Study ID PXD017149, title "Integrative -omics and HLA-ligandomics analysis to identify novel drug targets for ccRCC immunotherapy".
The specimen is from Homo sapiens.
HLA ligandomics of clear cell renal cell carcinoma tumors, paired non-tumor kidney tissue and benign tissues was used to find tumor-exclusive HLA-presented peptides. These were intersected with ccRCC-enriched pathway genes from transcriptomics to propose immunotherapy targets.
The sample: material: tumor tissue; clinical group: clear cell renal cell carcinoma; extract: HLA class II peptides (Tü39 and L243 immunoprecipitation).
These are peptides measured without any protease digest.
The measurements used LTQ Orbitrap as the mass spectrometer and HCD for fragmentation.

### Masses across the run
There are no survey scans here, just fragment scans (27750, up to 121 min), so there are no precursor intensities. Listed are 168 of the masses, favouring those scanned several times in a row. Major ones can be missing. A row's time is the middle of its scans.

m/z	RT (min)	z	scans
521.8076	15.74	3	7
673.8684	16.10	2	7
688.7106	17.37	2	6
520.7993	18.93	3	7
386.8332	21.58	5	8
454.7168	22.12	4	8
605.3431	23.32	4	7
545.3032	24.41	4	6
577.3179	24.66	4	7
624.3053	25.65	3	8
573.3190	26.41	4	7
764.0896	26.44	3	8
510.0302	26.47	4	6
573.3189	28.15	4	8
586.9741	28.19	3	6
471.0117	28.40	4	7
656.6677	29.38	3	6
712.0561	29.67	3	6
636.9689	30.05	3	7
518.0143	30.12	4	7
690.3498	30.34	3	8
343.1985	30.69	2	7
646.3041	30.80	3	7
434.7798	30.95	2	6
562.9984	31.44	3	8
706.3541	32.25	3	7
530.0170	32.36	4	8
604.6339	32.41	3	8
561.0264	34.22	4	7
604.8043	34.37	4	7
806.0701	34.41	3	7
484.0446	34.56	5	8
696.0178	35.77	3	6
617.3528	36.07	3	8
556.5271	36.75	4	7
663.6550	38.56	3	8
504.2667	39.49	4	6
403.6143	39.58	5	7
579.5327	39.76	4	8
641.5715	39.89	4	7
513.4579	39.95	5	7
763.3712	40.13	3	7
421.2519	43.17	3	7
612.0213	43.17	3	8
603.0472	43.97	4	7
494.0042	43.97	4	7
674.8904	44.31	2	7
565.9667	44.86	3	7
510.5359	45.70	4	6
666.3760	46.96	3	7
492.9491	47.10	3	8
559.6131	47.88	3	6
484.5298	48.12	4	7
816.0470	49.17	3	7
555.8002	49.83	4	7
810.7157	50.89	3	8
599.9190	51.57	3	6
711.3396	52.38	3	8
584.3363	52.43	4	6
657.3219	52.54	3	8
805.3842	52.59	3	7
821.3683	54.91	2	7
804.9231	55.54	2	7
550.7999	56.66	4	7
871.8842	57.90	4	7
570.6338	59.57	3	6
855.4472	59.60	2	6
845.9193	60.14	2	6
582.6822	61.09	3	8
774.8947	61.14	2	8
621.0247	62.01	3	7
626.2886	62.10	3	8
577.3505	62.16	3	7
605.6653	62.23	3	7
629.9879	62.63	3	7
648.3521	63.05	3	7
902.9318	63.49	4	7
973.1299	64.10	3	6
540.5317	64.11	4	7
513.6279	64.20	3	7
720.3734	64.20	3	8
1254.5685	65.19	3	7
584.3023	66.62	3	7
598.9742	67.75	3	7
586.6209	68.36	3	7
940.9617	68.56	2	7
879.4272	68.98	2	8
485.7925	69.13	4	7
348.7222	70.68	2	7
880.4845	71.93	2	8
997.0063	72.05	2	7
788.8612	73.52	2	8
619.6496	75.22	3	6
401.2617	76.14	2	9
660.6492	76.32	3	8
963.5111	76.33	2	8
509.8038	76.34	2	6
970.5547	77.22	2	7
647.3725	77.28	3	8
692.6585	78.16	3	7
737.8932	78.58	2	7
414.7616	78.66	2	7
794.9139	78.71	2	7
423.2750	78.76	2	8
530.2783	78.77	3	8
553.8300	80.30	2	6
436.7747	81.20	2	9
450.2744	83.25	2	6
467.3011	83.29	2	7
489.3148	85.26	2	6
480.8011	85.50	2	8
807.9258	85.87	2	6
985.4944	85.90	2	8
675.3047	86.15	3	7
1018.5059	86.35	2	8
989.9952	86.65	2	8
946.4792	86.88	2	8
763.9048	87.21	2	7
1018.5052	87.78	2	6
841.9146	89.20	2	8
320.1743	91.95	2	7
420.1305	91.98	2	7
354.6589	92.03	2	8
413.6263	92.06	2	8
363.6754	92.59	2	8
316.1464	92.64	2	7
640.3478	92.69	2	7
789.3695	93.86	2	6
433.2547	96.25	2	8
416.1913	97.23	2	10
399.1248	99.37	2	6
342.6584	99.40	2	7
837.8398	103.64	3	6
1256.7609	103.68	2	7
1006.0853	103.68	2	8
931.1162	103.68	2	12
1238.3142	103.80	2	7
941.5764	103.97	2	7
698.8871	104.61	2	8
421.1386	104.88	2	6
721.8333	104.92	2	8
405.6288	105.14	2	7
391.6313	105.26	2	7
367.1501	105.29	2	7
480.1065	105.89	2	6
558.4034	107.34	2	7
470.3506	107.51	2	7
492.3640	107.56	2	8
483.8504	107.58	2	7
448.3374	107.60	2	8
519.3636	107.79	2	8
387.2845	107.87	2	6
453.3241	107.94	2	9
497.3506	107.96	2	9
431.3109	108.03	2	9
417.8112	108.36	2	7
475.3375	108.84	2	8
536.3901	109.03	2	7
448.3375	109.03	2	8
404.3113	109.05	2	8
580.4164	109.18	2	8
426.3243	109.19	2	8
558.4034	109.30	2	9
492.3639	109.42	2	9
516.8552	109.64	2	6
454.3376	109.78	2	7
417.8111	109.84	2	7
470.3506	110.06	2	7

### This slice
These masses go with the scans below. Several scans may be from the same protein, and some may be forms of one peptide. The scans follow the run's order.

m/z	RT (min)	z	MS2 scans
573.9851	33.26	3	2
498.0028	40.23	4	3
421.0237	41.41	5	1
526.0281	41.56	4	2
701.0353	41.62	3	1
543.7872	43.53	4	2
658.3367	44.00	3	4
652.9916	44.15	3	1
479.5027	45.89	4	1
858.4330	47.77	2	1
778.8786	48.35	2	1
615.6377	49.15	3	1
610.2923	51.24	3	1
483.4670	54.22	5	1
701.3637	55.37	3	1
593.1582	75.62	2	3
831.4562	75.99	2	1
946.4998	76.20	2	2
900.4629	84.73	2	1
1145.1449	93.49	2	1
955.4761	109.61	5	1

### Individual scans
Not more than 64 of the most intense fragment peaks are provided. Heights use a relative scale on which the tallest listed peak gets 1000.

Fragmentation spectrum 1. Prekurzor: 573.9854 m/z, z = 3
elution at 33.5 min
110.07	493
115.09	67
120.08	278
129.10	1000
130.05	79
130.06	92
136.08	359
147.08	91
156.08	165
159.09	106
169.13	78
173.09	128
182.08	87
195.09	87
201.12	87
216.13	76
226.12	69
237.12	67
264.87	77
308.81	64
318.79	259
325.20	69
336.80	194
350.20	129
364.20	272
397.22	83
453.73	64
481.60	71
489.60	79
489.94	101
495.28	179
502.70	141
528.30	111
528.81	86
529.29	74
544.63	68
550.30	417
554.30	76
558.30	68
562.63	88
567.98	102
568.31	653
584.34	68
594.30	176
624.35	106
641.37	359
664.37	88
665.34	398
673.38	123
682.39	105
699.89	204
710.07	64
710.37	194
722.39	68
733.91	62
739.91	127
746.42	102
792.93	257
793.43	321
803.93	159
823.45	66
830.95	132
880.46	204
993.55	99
What each peak is:
* 237.12 = y2
* 594.30 = y5
* 665.34 = y6
* 793.43 = y7
* 397.22 = y7^2
* 880.46 = y8
* 993.55 = y9
* 364.20 = b5^2
* 528.30 = b8^2
* 710.37 = b5-NH3
* 823.45 = b6-NH3
* 733.91 = b12-NH3^2
* 567.98 = prec-H2O^3
* 568.31 = prec-NH3^3
* 120.08 = imm. F
* 159.09 = imm. W
First choice: RRVWELSKANSRFA - very high
Protein: Antithrombin-III (SERPINC1, P01008)

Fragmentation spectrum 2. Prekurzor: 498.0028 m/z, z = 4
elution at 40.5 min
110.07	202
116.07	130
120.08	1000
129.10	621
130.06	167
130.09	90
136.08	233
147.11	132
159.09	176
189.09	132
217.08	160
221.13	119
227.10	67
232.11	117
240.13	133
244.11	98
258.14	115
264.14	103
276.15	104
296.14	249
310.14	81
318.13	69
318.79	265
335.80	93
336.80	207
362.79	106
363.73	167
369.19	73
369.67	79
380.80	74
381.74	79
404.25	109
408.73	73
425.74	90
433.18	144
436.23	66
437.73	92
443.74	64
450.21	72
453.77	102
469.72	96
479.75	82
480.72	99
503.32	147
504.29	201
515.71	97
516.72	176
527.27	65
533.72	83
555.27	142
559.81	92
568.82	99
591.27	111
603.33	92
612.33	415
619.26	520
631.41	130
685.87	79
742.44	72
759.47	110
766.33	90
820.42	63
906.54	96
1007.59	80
What each peak is:
* 147.11 = y1
* 276.15 = y2
* 404.25 = y3
* 503.32 = y4
* 631.41 = y5
* 759.47 = y6
* 906.54 = y7
* 453.77 = y7^2
* 1007.59 = y8
* 504.29 = y8^2
* 568.82 = y9^2
* 612.33 = y10^2
* 685.87 = y11^2
* 433.18 = b3
* 619.26 = b4
* 310.14 = b4^2
* 766.33 = b5
* 129.10 = y1-H2O
* 130.09 = y1-NH3
* 258.14 = y2-H2O
* 742.44 = y6-NH3
* 559.81 = y9-H2O^2
* 603.33 = y10-H2O^2
* 369.19 = b3-CH4SO
* 555.27 = b4-CH4SO
* 533.72 = b8-NH3^2
* 591.27 = a4
* 189.09 = int. SE-CO
* 217.08 = int. SE
* 318.13 = int. SET
* 120.08 = imm. F
* 159.09 = imm. W
First choice: M[Oxidation]REWFSETFQKVKEK - very high
Protein: Apolipoprotein C-I (APOC1, P02654)

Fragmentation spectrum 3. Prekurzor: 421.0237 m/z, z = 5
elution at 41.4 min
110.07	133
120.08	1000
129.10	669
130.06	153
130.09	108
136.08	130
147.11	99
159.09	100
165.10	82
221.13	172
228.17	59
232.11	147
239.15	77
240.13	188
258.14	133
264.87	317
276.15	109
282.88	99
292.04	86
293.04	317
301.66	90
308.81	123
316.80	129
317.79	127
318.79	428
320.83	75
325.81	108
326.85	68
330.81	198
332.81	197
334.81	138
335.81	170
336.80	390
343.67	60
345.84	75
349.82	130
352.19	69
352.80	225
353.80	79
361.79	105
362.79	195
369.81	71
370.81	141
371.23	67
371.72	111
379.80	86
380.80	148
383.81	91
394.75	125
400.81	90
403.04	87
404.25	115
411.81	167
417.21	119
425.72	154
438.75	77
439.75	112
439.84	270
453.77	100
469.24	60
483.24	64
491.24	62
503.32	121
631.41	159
Compared with scan 2, the neutral mass is about 112.10 Da heavier. Shared peaks include that scan's y1, y2, y3, y4, y5 and y7^2.
What each peak is:
* 147.11 = y1
* 276.15 = y2
* 404.25 = y3
* 503.32 = y4
* 631.41 = y5
* 453.77 = y7^2
* 483.24 = b7^2
* 129.10 = y1-H2O
* 130.09 = y1-NH3
* 258.14 = y2-H2O
* 371.23 = y6-H2O^2
* 371.72 = y6-NH3^2
* 120.08 = imm. F
* 159.09 = imm. W
First choice: KMREWFSETFQKVKEK - high
Protein: Apolipoprotein C-I (APOC1, P02654)

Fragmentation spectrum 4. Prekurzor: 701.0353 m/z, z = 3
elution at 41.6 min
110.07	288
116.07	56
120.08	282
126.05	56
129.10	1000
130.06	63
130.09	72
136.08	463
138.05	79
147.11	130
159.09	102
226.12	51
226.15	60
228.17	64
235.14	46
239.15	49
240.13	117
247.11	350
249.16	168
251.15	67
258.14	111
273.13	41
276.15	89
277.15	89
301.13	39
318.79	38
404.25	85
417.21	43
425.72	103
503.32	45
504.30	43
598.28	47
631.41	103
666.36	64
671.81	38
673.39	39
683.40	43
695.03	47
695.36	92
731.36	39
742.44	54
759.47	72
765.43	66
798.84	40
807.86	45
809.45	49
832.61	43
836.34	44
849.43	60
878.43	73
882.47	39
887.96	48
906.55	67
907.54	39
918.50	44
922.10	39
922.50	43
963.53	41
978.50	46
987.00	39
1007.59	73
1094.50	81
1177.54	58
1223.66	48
Same neutral mass as scan 3, at another charge and at about the same time. Shared peaks include that scan's y1, y2, y3, y4 and y5.
What each peak is:
* 147.11 = y1
* 276.15 = y2
* 404.25 = y3
* 503.32 = y4
* 631.41 = y5
* 759.47 = y6
* 1007.59 = y8
* 504.30 = y8^2
* 1223.66 = y10
* 987.00 = y15^2
* 731.36 = b5
* 878.43 = b6
* 1094.50 = b8
* 598.28 = b9^2
* 671.81 = b10^2
* 849.43 = b13^2
* 129.10 = y1-H2O
* 130.09 = y1-NH3
* 258.14 = y2-H2O
* 742.44 = y6-NH3
* 1177.54 = b9-H2O
* 695.03 = prec-H2O^3
* 695.36 = prec-NH3^3
* 120.08 = imm. F
* 159.09 = imm. W
First choice: KMREWFSETFQKVKEK - very high
Protein: Apolipoprotein C-I (APOC1, P02654)

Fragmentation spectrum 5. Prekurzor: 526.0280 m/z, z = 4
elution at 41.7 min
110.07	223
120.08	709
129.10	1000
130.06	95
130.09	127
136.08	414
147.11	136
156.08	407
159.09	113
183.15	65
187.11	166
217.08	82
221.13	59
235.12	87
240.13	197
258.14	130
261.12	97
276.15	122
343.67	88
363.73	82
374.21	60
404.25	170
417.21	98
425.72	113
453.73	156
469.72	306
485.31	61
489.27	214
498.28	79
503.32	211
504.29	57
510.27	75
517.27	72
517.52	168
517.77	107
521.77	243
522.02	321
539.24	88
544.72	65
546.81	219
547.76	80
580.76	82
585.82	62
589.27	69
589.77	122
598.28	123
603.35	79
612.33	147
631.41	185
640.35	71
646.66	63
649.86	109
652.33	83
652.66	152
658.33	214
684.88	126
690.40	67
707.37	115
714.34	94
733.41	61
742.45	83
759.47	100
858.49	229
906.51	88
Same neutral mass as scan 3, in a different charge state and at about the same time. The peaks in common include scan 3's y1, y2, y3, y4 and y5.
What each peak is:
* 147.11 = y1
* 276.15 = y2
* 404.25 = y3
* 503.32 = y4
* 631.41 = y5
* 759.47 = y6
* 612.33 = y10^2
* 658.33 = y15^3
* 547.76 = b8^2
* 598.28 = b9^2
* 652.33 = b15^3
* 129.10 = y1-H2O
* 130.09 = y1-NH3
* 258.14 = y2-H2O
* 485.31 = y4-H2O
* 742.45 = y6-NH3
* 714.34 = b5-NH3
* 539.24 = b8-NH3^2
* 589.27 = b9-H2O^2
* 589.77 = b9-NH3^2
* 521.77 = prec-NH3^4
* 120.08 = imm. F
* 159.09 = imm. W
* 522.02 = prec-NH3^4 M+1
* 652.66 = b15^3 M+1
First choice: KMREWFSETFQKVKEK - very high
Protein: Apolipoprotein C-I (APOC1, P02654)

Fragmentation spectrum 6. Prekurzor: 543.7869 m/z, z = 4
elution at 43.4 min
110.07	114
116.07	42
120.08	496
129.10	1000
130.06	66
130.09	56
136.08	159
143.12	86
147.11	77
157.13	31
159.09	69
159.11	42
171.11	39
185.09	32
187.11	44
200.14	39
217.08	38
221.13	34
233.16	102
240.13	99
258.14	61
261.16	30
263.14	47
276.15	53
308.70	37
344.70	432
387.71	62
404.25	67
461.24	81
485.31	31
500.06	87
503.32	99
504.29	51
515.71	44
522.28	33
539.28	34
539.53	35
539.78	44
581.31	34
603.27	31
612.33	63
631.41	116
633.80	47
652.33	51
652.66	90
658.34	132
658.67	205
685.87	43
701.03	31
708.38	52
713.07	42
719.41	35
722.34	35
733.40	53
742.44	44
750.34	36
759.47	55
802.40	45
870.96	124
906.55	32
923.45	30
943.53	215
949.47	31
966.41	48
Against scan 4, this peptide measures about 71.03 Da heavier. Shared peaks include scan 4's y1, y2, y3, y4, y5, y6 and y8^2. Shifted by that mass, divided by the ion's charge: scan 4's b5 to 802.40 (b6 here), b6 to 949.47 (b7 here), b9^2 to 633.80 (b10^2 here).
What each peak is:
* 147.11 = y1
* 276.15 = y2
* 404.25 = y3
* 503.32 = y4
* 631.41 = y5
* 759.47 = y6
* 906.55 = y7
* 504.29 = y8^2
* 612.33 = y10^2
* 685.87 = y11^2
* 461.24 = y14^4
* 658.34 = y15^3
* 701.03 = y16^3
* 200.14 = b2
* 802.40 = b6
* 949.47 = b7
* 633.80 = b10^2
* 129.10 = y1-H2O
* 130.09 = y1-NH3
* 258.14 = y2-H2O
* 485.31 = y4-H2O
* 742.44 = y6-NH3
* 539.28 = prec-H2O^4
* 539.53 = prec-NH3^4
* 603.27 = int. MREW
* 120.08 = imm. F
* 159.09 = imm. W
* 539.78 = prec-NH3^4 M+1
* 658.67 = y15^3 M+1
First choice: AKMREWFSETFQKVKEK - very high
Protein: Apolipoprotein C-I (APOC1, P02654)

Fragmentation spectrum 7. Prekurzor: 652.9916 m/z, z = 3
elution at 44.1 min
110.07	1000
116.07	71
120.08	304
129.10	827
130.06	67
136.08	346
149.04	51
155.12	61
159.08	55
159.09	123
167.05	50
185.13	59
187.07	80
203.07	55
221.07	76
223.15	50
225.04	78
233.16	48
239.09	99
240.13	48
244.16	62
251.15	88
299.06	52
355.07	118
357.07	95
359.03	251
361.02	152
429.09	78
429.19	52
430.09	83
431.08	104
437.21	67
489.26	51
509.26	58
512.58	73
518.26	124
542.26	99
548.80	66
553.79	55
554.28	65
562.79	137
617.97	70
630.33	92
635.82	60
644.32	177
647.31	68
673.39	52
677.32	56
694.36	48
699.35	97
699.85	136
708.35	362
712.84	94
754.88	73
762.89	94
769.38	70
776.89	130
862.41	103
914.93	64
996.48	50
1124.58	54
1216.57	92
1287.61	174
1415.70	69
What each peak is:
* 221.07 = y2
* 542.26 = y5
* 914.93 = y16^2
* 489.26 = b9^2
* 1124.58 = b10
* 562.79 = b10^2
* 644.32 = b11^2
* 1415.70 = b12
* 708.35 = b12^2
* 776.89 = b13^2
* 203.07 = y2-H2O
* 553.79 = b10-H2O^2
* 554.28 = b10-NH3^2
* 635.82 = b11-NH3^2
* 699.35 = b12-H2O^2
* 699.85 = b12-NH3^2
* 647.31 = prec-NH3^3
* 159.08 = int. AD-CO
* 185.13 = int. LA
* 187.07 = int. AD
* 223.15 = int. HL-CO
* 251.15 = int. HL
* 429.19 = int. YQH
* 437.21 = int. HLAD
* 110.07 = imm. H
* 120.08 = imm. F
* 136.08 = imm. Y
First choice: KANSRFATTFYQHLADS - high
Protein: Antithrombin-III (SERPINC1, P01008)

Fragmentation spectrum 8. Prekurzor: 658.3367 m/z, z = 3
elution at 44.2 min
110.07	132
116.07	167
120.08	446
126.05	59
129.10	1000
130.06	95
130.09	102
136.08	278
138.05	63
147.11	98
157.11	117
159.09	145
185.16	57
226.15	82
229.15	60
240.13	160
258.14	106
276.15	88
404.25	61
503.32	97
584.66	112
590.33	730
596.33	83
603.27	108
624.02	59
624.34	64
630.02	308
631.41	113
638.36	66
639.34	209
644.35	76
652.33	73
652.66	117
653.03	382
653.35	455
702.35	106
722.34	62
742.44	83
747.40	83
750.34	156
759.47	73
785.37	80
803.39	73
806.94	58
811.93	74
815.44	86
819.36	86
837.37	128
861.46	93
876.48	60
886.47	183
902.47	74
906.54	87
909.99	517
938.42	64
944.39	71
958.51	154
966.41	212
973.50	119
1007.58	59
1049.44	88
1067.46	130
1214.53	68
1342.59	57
Relative to scan 2, the neutral mass is about 15.99 Da lighter. Shared peaks include scan 2's y1, y2, y3, y4, y5, y6, y7 and y8. Moved by the same mass: that scan's b4 to 603.27, b5 to 750.34.
What each peak is:
* 147.11 = y1
* 276.15 = y2
* 404.25 = y3
* 503.32 = y4
* 631.41 = y5
* 759.47 = y6
* 906.54 = y7
* 1007.58 = y8
* 603.27 = b4
* 750.34 = b5
* 837.37 = b6
* 966.41 = b7
* 1067.46 = b8
* 1214.53 = b9
* 1342.59 = b10
* 785.37 = b12^2
* 129.10 = y1-H2O
* 130.09 = y1-NH3
* 258.14 = y2-H2O
* 742.44 = y6-NH3
* 819.36 = b6-H2O
* 1049.44 = b8-H2O
* 722.34 = a5
* 938.42 = a7
* 652.33 = prec-H2O^3
* 652.66 = prec-NH3^3
* 120.08 = imm. F
* 159.09 = imm. W
First choice: MREWFSETFQKVKEK - very high
Protein: Apolipoprotein C-I (APOC1, P02654)

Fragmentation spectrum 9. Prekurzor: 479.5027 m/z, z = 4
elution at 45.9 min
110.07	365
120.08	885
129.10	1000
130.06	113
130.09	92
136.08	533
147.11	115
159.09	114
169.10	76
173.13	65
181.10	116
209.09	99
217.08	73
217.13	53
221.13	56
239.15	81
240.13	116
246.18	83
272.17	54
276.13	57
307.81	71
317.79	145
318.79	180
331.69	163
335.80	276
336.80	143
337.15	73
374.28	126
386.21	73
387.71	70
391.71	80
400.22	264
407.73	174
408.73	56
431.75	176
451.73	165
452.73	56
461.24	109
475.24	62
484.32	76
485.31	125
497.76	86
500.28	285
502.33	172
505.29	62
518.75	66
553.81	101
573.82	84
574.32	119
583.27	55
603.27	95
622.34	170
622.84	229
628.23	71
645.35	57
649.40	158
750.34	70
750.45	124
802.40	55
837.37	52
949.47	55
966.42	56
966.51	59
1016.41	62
Relative to scan 6, this peptide measures about 257.14 Da lighter. Recurring here: scan 6's b6, b7 and y1. Moved by the same mass: scan 6's y4 to 246.18 (y2 here), y5 to 374.28 (y3 here), y6 to 502.33 (y4 here), y7 to 649.40 (y5 here).
What each peak is:
* 147.11 = y1
* 246.18 = y2
* 374.28 = y3
* 502.33 = y4
* 649.40 = y5
* 750.45 = y6
* 802.40 = b6
* 949.47 = b7
* 475.24 = b7^2
* 518.75 = b8^2
* 583.27 = b9^2
* 129.10 = y1-H2O
* 130.09 = y1-NH3
* 484.32 = y4-H2O
* 485.31 = y4-NH3
* 603.27 = int. MREW
* 120.08 = imm. F
* 159.09 = imm. W
First choice: AKMREWFSETFQKVK - very high
Protein: Apolipoprotein C-I (APOC1, P02654)

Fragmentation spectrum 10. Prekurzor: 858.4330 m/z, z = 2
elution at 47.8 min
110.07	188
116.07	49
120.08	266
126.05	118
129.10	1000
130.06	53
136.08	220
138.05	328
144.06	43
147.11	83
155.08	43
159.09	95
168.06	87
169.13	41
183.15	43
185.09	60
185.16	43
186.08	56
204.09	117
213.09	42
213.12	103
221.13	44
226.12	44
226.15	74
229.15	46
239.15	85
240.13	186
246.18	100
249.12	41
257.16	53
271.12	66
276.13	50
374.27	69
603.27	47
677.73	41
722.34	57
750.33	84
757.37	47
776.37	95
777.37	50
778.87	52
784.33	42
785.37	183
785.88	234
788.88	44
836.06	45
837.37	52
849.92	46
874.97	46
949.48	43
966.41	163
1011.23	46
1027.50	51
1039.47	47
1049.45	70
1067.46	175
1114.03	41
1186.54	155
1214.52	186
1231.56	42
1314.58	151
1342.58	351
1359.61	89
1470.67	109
Relative to scan 9, this peptide measures about 199.13 Da lighter. The peaks in common include that scan's y1, y2 and y3. Shifted by that mass: that scan's b6 to 603.27 (b4 here), b7 to 750.33 (b5 here).
What each peak is:
* 147.11 = y1
* 246.18 = y2
* 374.27 = y3
* 603.27 = b4
* 750.33 = b5
* 837.37 = b6
* 966.41 = b7
* 1067.46 = b8
* 1214.52 = b9
* 1342.58 = b10
* 1470.67 = b11
* 785.37 = b12^2
* 129.10 = y1-H2O
* 229.15 = y2-NH3
* 271.12 = b2-NH3
* 1049.45 = b8-H2O
* 776.37 = b12-H2O^2
* 722.34 = a5
* 1186.54 = a9
* 1314.58 = a10
* 120.08 = imm. F
* 159.09 = imm. W
* 785.88 = b12^2 M+1
First choice: MREWFSETFQKVK - very high
Protein: Apolipoprotein C-I (APOC1, P02654)

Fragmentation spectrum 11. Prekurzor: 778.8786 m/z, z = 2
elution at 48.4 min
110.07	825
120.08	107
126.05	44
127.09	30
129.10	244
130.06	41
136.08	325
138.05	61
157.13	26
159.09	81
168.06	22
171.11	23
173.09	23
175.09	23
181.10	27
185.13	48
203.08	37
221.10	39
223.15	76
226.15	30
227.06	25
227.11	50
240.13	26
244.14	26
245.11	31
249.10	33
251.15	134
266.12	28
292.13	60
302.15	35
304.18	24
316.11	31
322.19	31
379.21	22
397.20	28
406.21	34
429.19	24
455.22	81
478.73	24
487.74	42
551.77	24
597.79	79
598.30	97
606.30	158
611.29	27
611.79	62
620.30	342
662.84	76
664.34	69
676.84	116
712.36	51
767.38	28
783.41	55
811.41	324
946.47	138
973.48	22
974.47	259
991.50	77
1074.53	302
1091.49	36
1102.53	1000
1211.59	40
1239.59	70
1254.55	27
What each peak is:
* 455.22 = y4
* 244.14 = b2
* 664.34 = b6
* 811.41 = b7
* 406.21 = b7^2
* 974.47 = b8
* 487.74 = b8^2
* 1102.53 = b9
* 551.77 = b9^2
* 1239.59 = b10
* 620.30 = b10^2
* 676.84 = b11^2
* 712.36 = b12^2
* 227.11 = b2-NH3
* 397.20 = b7-H2O^2
* 478.73 = b8-H2O^2
* 611.29 = b10-H2O^2
* 611.79 = b10-NH3^2
* 783.41 = a7
* 946.47 = a8
* 1074.53 = a9
* 1211.59 = a10
* 157.13 = int. LA-CO
* 173.09 = int. AT
* 185.13 = int. LA
* 223.15 = int. HL-CO
* 251.15 = int. HL
* 266.12 = int. QH
* 292.13 = int. YQ
* 304.18 = int. RF
* 322.19 = int. HLA
* 379.21 = int. QHL
* 429.19 = int. YQH
* 110.07 = imm. H
* 120.08 = imm. F
* 136.08 = imm. Y
First choice: SRFATTFYQHLAD - very high
Protein: Antithrombin-III (SERPINC1, P01008)

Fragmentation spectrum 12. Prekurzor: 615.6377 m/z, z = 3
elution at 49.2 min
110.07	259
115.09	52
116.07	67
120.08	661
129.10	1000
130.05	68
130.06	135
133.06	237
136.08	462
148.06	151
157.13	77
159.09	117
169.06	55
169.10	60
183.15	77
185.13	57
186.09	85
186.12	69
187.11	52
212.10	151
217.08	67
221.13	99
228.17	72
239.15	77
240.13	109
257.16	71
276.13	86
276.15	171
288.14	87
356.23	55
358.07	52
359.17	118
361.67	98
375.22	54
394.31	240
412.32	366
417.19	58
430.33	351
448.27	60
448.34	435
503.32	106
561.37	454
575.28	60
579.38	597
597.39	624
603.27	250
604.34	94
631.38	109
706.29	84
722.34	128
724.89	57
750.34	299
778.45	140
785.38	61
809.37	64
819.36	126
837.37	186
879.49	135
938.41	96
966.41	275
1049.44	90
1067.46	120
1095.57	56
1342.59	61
Against scan 8, the neutral mass is about 128.10 Da lighter. Recurring here: that scan's b4, b5, b6, b7, b8, b10 and b12^2. Moved by the same mass: that scan's y2 to 148.06 (y1 here), y3 to 276.15 (y2 here), y4 to 375.22 (y3 here), y5 to 503.32 (y4 here), y6 to 631.38 (y5 here).
What each peak is:
* 148.06 = y1
* 276.15 = y2
* 375.22 = y3
* 503.32 = y4
* 631.38 = y5
* 778.45 = y6
* 879.49 = y7
* 1095.57 = y9
* 417.19 = b3
* 603.27 = b4
* 750.34 = b5
* 837.37 = b6
* 966.41 = b7
* 1067.46 = b8
* 1342.59 = b10
* 785.38 = b12^2
* 130.05 = y1-H2O
* 819.36 = b6-H2O
* 1049.44 = b8-H2O
* 575.28 = a4
* 722.34 = a5
* 938.41 = a7
* 356.23 = int. QKV
* 120.08 = imm. F
* 159.09 = imm. W
First choice: MREWFSETFQKVKE - very high
Protein: Apolipoprotein C-I (APOC1, P02654)

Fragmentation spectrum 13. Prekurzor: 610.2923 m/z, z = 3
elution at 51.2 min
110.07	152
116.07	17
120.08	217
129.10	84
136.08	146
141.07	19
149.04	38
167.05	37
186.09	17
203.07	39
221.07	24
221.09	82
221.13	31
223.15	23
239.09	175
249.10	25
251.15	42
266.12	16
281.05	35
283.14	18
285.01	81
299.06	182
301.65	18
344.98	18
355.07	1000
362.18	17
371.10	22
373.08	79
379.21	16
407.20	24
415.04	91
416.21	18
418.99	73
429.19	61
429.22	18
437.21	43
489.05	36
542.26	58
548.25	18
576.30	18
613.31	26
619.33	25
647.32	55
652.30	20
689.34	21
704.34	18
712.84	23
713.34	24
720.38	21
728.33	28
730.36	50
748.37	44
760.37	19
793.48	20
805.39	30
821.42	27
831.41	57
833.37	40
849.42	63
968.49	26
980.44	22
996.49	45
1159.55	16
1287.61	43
Compared with scan 7, this peptide measures about 128.10 Da lighter. Shared peaks include scan 7's y2 and y5. Shifted by that mass, divided by the ion's charge: that scan's b10 to 996.49 (b9 here), b12 to 1287.61 (b11 here), b13^2 to 712.84 (b12^2 here).
What each peak is:
* 221.07 = y2
* 542.26 = y5
* 833.37 = y7
* 980.44 = y8
* 186.09 = b2
* 429.22 = b4
* 647.32 = b6
* 748.37 = b7
* 849.42 = b8
* 996.49 = b9
* 1159.55 = b10
* 1287.61 = b11
* 712.84 = b12^2
* 203.07 = y2-H2O
* 652.30 = y6-H2O
* 730.36 = b7-H2O
* 831.41 = b8-H2O
* 416.21 = b8-H2O^2
* 760.37 = b13-H2O^2
* 619.33 = a6
* 720.38 = a7
* 821.42 = a8
* 968.49 = a9
* 379.21 = int. QHL
* 429.19 = int. YQH
* 437.21 = int. HLAD
* 110.07 = imm. H
* 120.08 = imm. F
* 136.08 = imm. Y
* 713.34 = b12^2 M+1
First choice: ANSRFATTFYQHLADS - very high
Protein: Antithrombin-III (SERPINC1, P01008)

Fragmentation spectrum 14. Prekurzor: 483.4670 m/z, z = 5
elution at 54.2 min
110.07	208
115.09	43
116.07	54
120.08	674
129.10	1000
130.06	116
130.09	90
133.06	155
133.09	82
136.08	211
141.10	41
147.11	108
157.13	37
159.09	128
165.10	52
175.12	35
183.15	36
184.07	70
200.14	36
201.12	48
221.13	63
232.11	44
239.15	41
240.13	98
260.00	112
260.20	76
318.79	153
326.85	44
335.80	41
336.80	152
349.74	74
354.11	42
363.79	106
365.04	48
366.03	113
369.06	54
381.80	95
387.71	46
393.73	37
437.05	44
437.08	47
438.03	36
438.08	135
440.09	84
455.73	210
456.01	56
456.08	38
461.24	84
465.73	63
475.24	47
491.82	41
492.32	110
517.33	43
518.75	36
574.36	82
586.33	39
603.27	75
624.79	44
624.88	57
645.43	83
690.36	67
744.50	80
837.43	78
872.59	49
Against scan 6, the neutral mass is about 241.18 Da heavier. The peaks in common include scan 6's b2 and y1. Shifted by that mass, divided by the ion's charge: scan 6's y2 to 517.33 (y4 here), y3 to 645.43 (y5 here), y4 to 744.50 (y6 here), y5 to 872.59 (y7 here), y8^2 to 624.88 (y10^2 here).
What each peak is:
* 147.11 = y1
* 260.20 = y2
* 517.33 = y4
* 645.43 = y5
* 744.50 = y6
* 872.59 = y7
* 574.36 = y9^2
* 624.88 = y10^2
* 200.14 = b2
* 475.24 = b7^2
* 518.75 = b8^2
* 129.10 = y1-H2O
* 130.09 = y1-NH3
* 491.82 = y8-H2O^2
* 492.32 = y8-NH3^2
* 624.79 = b10-H2O^2
* 603.27 = int. MREW
* 120.08 = imm. F
* 159.09 = imm. W
First choice: AKMREWFSETFQKVKEKLK - very high
Protein: Apolipoprotein C-I (APOC1, P02654)

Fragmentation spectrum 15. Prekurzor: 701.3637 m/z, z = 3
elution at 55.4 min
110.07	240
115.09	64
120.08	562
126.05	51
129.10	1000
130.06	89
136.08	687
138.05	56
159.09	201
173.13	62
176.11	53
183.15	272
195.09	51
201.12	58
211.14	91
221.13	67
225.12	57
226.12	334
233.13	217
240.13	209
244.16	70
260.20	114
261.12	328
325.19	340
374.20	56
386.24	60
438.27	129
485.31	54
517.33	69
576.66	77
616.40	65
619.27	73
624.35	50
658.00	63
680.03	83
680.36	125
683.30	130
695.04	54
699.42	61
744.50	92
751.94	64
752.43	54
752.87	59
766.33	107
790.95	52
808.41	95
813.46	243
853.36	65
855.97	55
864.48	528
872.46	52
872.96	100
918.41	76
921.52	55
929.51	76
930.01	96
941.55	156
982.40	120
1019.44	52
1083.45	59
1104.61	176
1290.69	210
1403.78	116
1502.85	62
Relative to scan 2, this peptide measures about 113.09 Da heavier. The peaks in common include scan 2's b4 and b5. Moved by the same mass: scan 2's y1 to 260.20 (y2 here), y3 to 517.33 (y4 here), y4 to 616.40 (y5 here), y5 to 744.50 (y6 here).
What each peak is:
* 260.20 = y2
* 517.33 = y4
* 616.40 = y5
* 744.50 = y6
* 619.27 = b4
* 766.33 = b5
* 853.36 = b6
* 982.40 = b7
* 1083.45 = b8
* 918.41 = b7-CH4SO
* 680.03 = prec-CH4SO^3
* 120.08 = imm. F
* 159.09 = imm. W
* 680.36 = prec-CH4SO^3 M+1
First choice: M[Oxidation]REWFSETFQKVKEKL - very high
Protein: Apolipoprotein C-I (APOC1, P02654)

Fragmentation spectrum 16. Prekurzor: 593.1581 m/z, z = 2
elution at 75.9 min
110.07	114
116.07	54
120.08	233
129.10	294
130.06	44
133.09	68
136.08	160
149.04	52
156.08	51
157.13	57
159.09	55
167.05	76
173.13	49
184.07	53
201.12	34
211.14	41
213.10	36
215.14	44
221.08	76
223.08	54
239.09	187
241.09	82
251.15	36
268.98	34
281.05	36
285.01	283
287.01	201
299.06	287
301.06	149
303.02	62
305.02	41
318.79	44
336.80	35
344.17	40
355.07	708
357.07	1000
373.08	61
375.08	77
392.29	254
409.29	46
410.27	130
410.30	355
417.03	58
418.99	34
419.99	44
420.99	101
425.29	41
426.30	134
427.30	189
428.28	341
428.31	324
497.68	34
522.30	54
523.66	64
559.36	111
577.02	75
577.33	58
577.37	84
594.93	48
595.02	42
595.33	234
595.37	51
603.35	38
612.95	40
What each peak is: nothing assigned
First choice: unknown

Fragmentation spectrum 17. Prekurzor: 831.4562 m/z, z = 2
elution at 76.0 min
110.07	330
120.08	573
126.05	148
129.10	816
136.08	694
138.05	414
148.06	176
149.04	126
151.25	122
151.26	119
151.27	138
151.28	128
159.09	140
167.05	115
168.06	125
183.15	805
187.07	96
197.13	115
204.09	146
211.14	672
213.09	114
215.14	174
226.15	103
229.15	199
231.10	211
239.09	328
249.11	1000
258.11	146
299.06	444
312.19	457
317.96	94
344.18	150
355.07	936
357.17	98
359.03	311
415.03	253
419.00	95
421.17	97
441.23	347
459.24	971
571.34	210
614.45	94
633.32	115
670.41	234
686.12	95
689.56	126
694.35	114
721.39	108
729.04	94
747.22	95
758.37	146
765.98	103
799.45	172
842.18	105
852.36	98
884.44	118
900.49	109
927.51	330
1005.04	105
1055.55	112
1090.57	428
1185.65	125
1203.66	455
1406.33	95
What each peak is:
* 148.06 = y1
* 249.11 = y2
* 459.24 = y4
* 571.34 = b5
* 670.41 = b6
* 799.45 = b7
* 927.51 = b8
* 1090.57 = b9
* 1203.66 = b10
* 231.10 = y2-H2O
* 344.18 = y3-H2O
* 441.23 = b4-NH3
* 1185.65 = b10-H2O
* 312.19 = int. PLT
* 357.17 = int. VEQ
* 421.17 = int. EQY
* 136.08 = imm. Y
First choice: KSELLVEQYLPLTE - very high
Protein: Perilipin-2 (PLIN2, Q99541)

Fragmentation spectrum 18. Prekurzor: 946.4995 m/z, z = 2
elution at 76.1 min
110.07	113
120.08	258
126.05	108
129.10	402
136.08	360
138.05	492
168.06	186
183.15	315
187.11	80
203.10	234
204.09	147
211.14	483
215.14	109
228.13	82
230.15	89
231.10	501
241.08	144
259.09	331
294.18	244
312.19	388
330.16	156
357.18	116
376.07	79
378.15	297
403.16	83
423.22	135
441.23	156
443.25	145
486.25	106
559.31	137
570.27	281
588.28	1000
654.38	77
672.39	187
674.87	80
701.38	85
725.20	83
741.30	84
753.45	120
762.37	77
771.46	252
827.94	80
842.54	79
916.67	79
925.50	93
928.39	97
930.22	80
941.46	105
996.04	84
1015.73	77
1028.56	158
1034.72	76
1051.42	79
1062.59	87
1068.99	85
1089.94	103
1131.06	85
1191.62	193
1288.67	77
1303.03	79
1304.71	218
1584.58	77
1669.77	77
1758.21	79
What each peak is:
* 378.15 = y3
* 588.28 = y5
* 230.15 = b2
* 559.31 = b5
* 672.39 = b6
* 771.46 = b7
* 1028.56 = b9
* 1191.62 = b10
* 1304.71 = b11
* 259.09 = y2-H2O
* 570.27 = y5-H2O
* 654.38 = b6-H2O
* 753.45 = b7-H2O
* 294.18 = int. PLT-H2O
* 312.19 = int. PLT
* 330.16 = int. SEL
* 357.18 = int. VEQ
* 441.23 = int. PLTE
* 443.25 = int. SELL
* 136.08 = imm. Y
First choice: TKSELLVEQYLPLTEE - very high
Protein: Perilipin-2 (PLIN2, Q99541)

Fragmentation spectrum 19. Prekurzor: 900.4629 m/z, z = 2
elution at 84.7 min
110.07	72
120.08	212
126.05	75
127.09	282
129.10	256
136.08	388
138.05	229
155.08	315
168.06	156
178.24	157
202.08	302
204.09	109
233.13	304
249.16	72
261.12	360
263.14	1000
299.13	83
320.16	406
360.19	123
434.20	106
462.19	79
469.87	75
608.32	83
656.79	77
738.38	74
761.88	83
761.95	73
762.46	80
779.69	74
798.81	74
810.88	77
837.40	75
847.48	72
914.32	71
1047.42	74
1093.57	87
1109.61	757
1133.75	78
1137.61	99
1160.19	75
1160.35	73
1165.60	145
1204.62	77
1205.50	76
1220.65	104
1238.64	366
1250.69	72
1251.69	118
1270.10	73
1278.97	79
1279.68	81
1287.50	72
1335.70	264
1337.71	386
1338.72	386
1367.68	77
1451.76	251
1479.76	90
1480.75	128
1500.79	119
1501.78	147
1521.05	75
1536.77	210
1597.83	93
What each peak is: nothing assigned
First choice: not identified
Seems to contain ions of: SNPYVEPRFLYLGPF [z=2] - b2 202.08, y2 263.14, b3 299.13, y3 320.16, y9 1109.61, b12 1479.76, y12 1500.79, y13 1597.83

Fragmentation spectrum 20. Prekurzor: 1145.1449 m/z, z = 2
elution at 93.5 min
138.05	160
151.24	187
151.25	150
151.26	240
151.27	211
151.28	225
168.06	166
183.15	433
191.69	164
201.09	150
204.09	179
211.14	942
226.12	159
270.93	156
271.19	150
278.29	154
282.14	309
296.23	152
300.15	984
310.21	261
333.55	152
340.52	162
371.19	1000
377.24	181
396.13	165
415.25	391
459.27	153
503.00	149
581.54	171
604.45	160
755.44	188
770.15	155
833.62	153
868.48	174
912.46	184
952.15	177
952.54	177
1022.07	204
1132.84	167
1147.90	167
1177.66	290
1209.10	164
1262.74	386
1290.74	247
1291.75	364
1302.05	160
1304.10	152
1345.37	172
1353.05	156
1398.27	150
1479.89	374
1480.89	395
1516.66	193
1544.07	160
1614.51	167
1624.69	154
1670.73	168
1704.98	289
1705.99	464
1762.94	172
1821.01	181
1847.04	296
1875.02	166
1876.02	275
What each peak is:
* 415.25 = y4
* 1479.89 = y14
* 1704.98 = y16
* 201.09 = b2
* 300.15 = b3
* 371.19 = b4
* 1875.02 = b18
* 282.14 = b3-H2O
* 310.21 = int. PLV
* 1480.89 = y14 M+1
* 1705.99 = y16 M+1
* 1876.02 = b18 M+1
First choice: [Acetyl]-ASVAVDPQPSVVTRVVNLPLVS - high
Protein: Perilipin-2 (PLIN2, Q99541)

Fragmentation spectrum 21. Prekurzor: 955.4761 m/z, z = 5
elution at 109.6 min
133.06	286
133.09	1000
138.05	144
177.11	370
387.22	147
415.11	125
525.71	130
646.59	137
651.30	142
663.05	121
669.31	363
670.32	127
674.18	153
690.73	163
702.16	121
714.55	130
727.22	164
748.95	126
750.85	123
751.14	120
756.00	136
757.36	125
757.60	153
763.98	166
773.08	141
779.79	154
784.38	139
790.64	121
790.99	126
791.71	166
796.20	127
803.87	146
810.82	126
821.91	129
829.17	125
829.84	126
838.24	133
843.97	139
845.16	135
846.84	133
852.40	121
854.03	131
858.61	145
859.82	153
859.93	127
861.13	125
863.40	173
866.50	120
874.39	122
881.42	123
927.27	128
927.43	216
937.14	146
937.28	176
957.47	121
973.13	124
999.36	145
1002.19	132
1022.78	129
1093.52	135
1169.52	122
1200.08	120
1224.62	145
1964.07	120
What each peak is: nothing assigned
First choice: no confident match

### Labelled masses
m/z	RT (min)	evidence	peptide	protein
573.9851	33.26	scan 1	RRVWELSKANSRFA	SERPINC1
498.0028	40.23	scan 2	M[Oxidation]REWFSETFQKVKEK	APOC1
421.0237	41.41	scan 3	KMREWFSETFQKVKEK	APOC1
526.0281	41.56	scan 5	KMREWFSETFQKVKEK	APOC1
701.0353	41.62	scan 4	KMREWFSETFQKVKEK	APOC1
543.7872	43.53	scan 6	AKMREWFSETFQKVKEK	APOC1
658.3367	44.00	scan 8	MREWFSETFQKVKEK	APOC1
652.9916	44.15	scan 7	KANSRFATTFYQHLADS	SERPINC1
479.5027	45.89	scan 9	AKMREWFSETFQKVK	APOC1
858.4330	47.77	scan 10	MREWFSETFQKVK	APOC1
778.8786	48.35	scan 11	SRFATTFYQHLAD	SERPINC1
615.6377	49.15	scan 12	MREWFSETFQKVKE	APOC1
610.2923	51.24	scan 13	ANSRFATTFYQHLADS	SERPINC1
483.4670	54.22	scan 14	AKMREWFSETFQKVKEKLK	APOC1
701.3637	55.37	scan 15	M[Oxidation]REWFSETFQKVKEKL	APOC1
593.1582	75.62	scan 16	not assigned	-
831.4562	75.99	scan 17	KSELLVEQYLPLTE	PLIN2
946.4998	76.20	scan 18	TKSELLVEQYLPLTEE	PLIN2
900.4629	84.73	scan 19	not assigned	-
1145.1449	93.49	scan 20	[Acetyl]-ASVAVDPQPSVVTRVVNLPLVS	PLIN2
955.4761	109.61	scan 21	not assigned	-

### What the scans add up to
- Scans 1, 7, 11 and 13: 4 peptides of Antithrombin-III (SERPINC1, P01008). These scans cover residues 78-101 of its 464 residues.
- Scans 2, 3, 4, 5, 6, 8, 9, 10, 12, 14 and 15: 8 peptides of Apolipoprotein C-I (APOC1, P02654). These scans cover residues 62-80 of its 83 residues.
- Scans 17, 18 and 20: 3 peptides of Perilipin-2 (PLIN2, Q99541). These scans cover residues 2-23 and 181-196 of its 437 residues.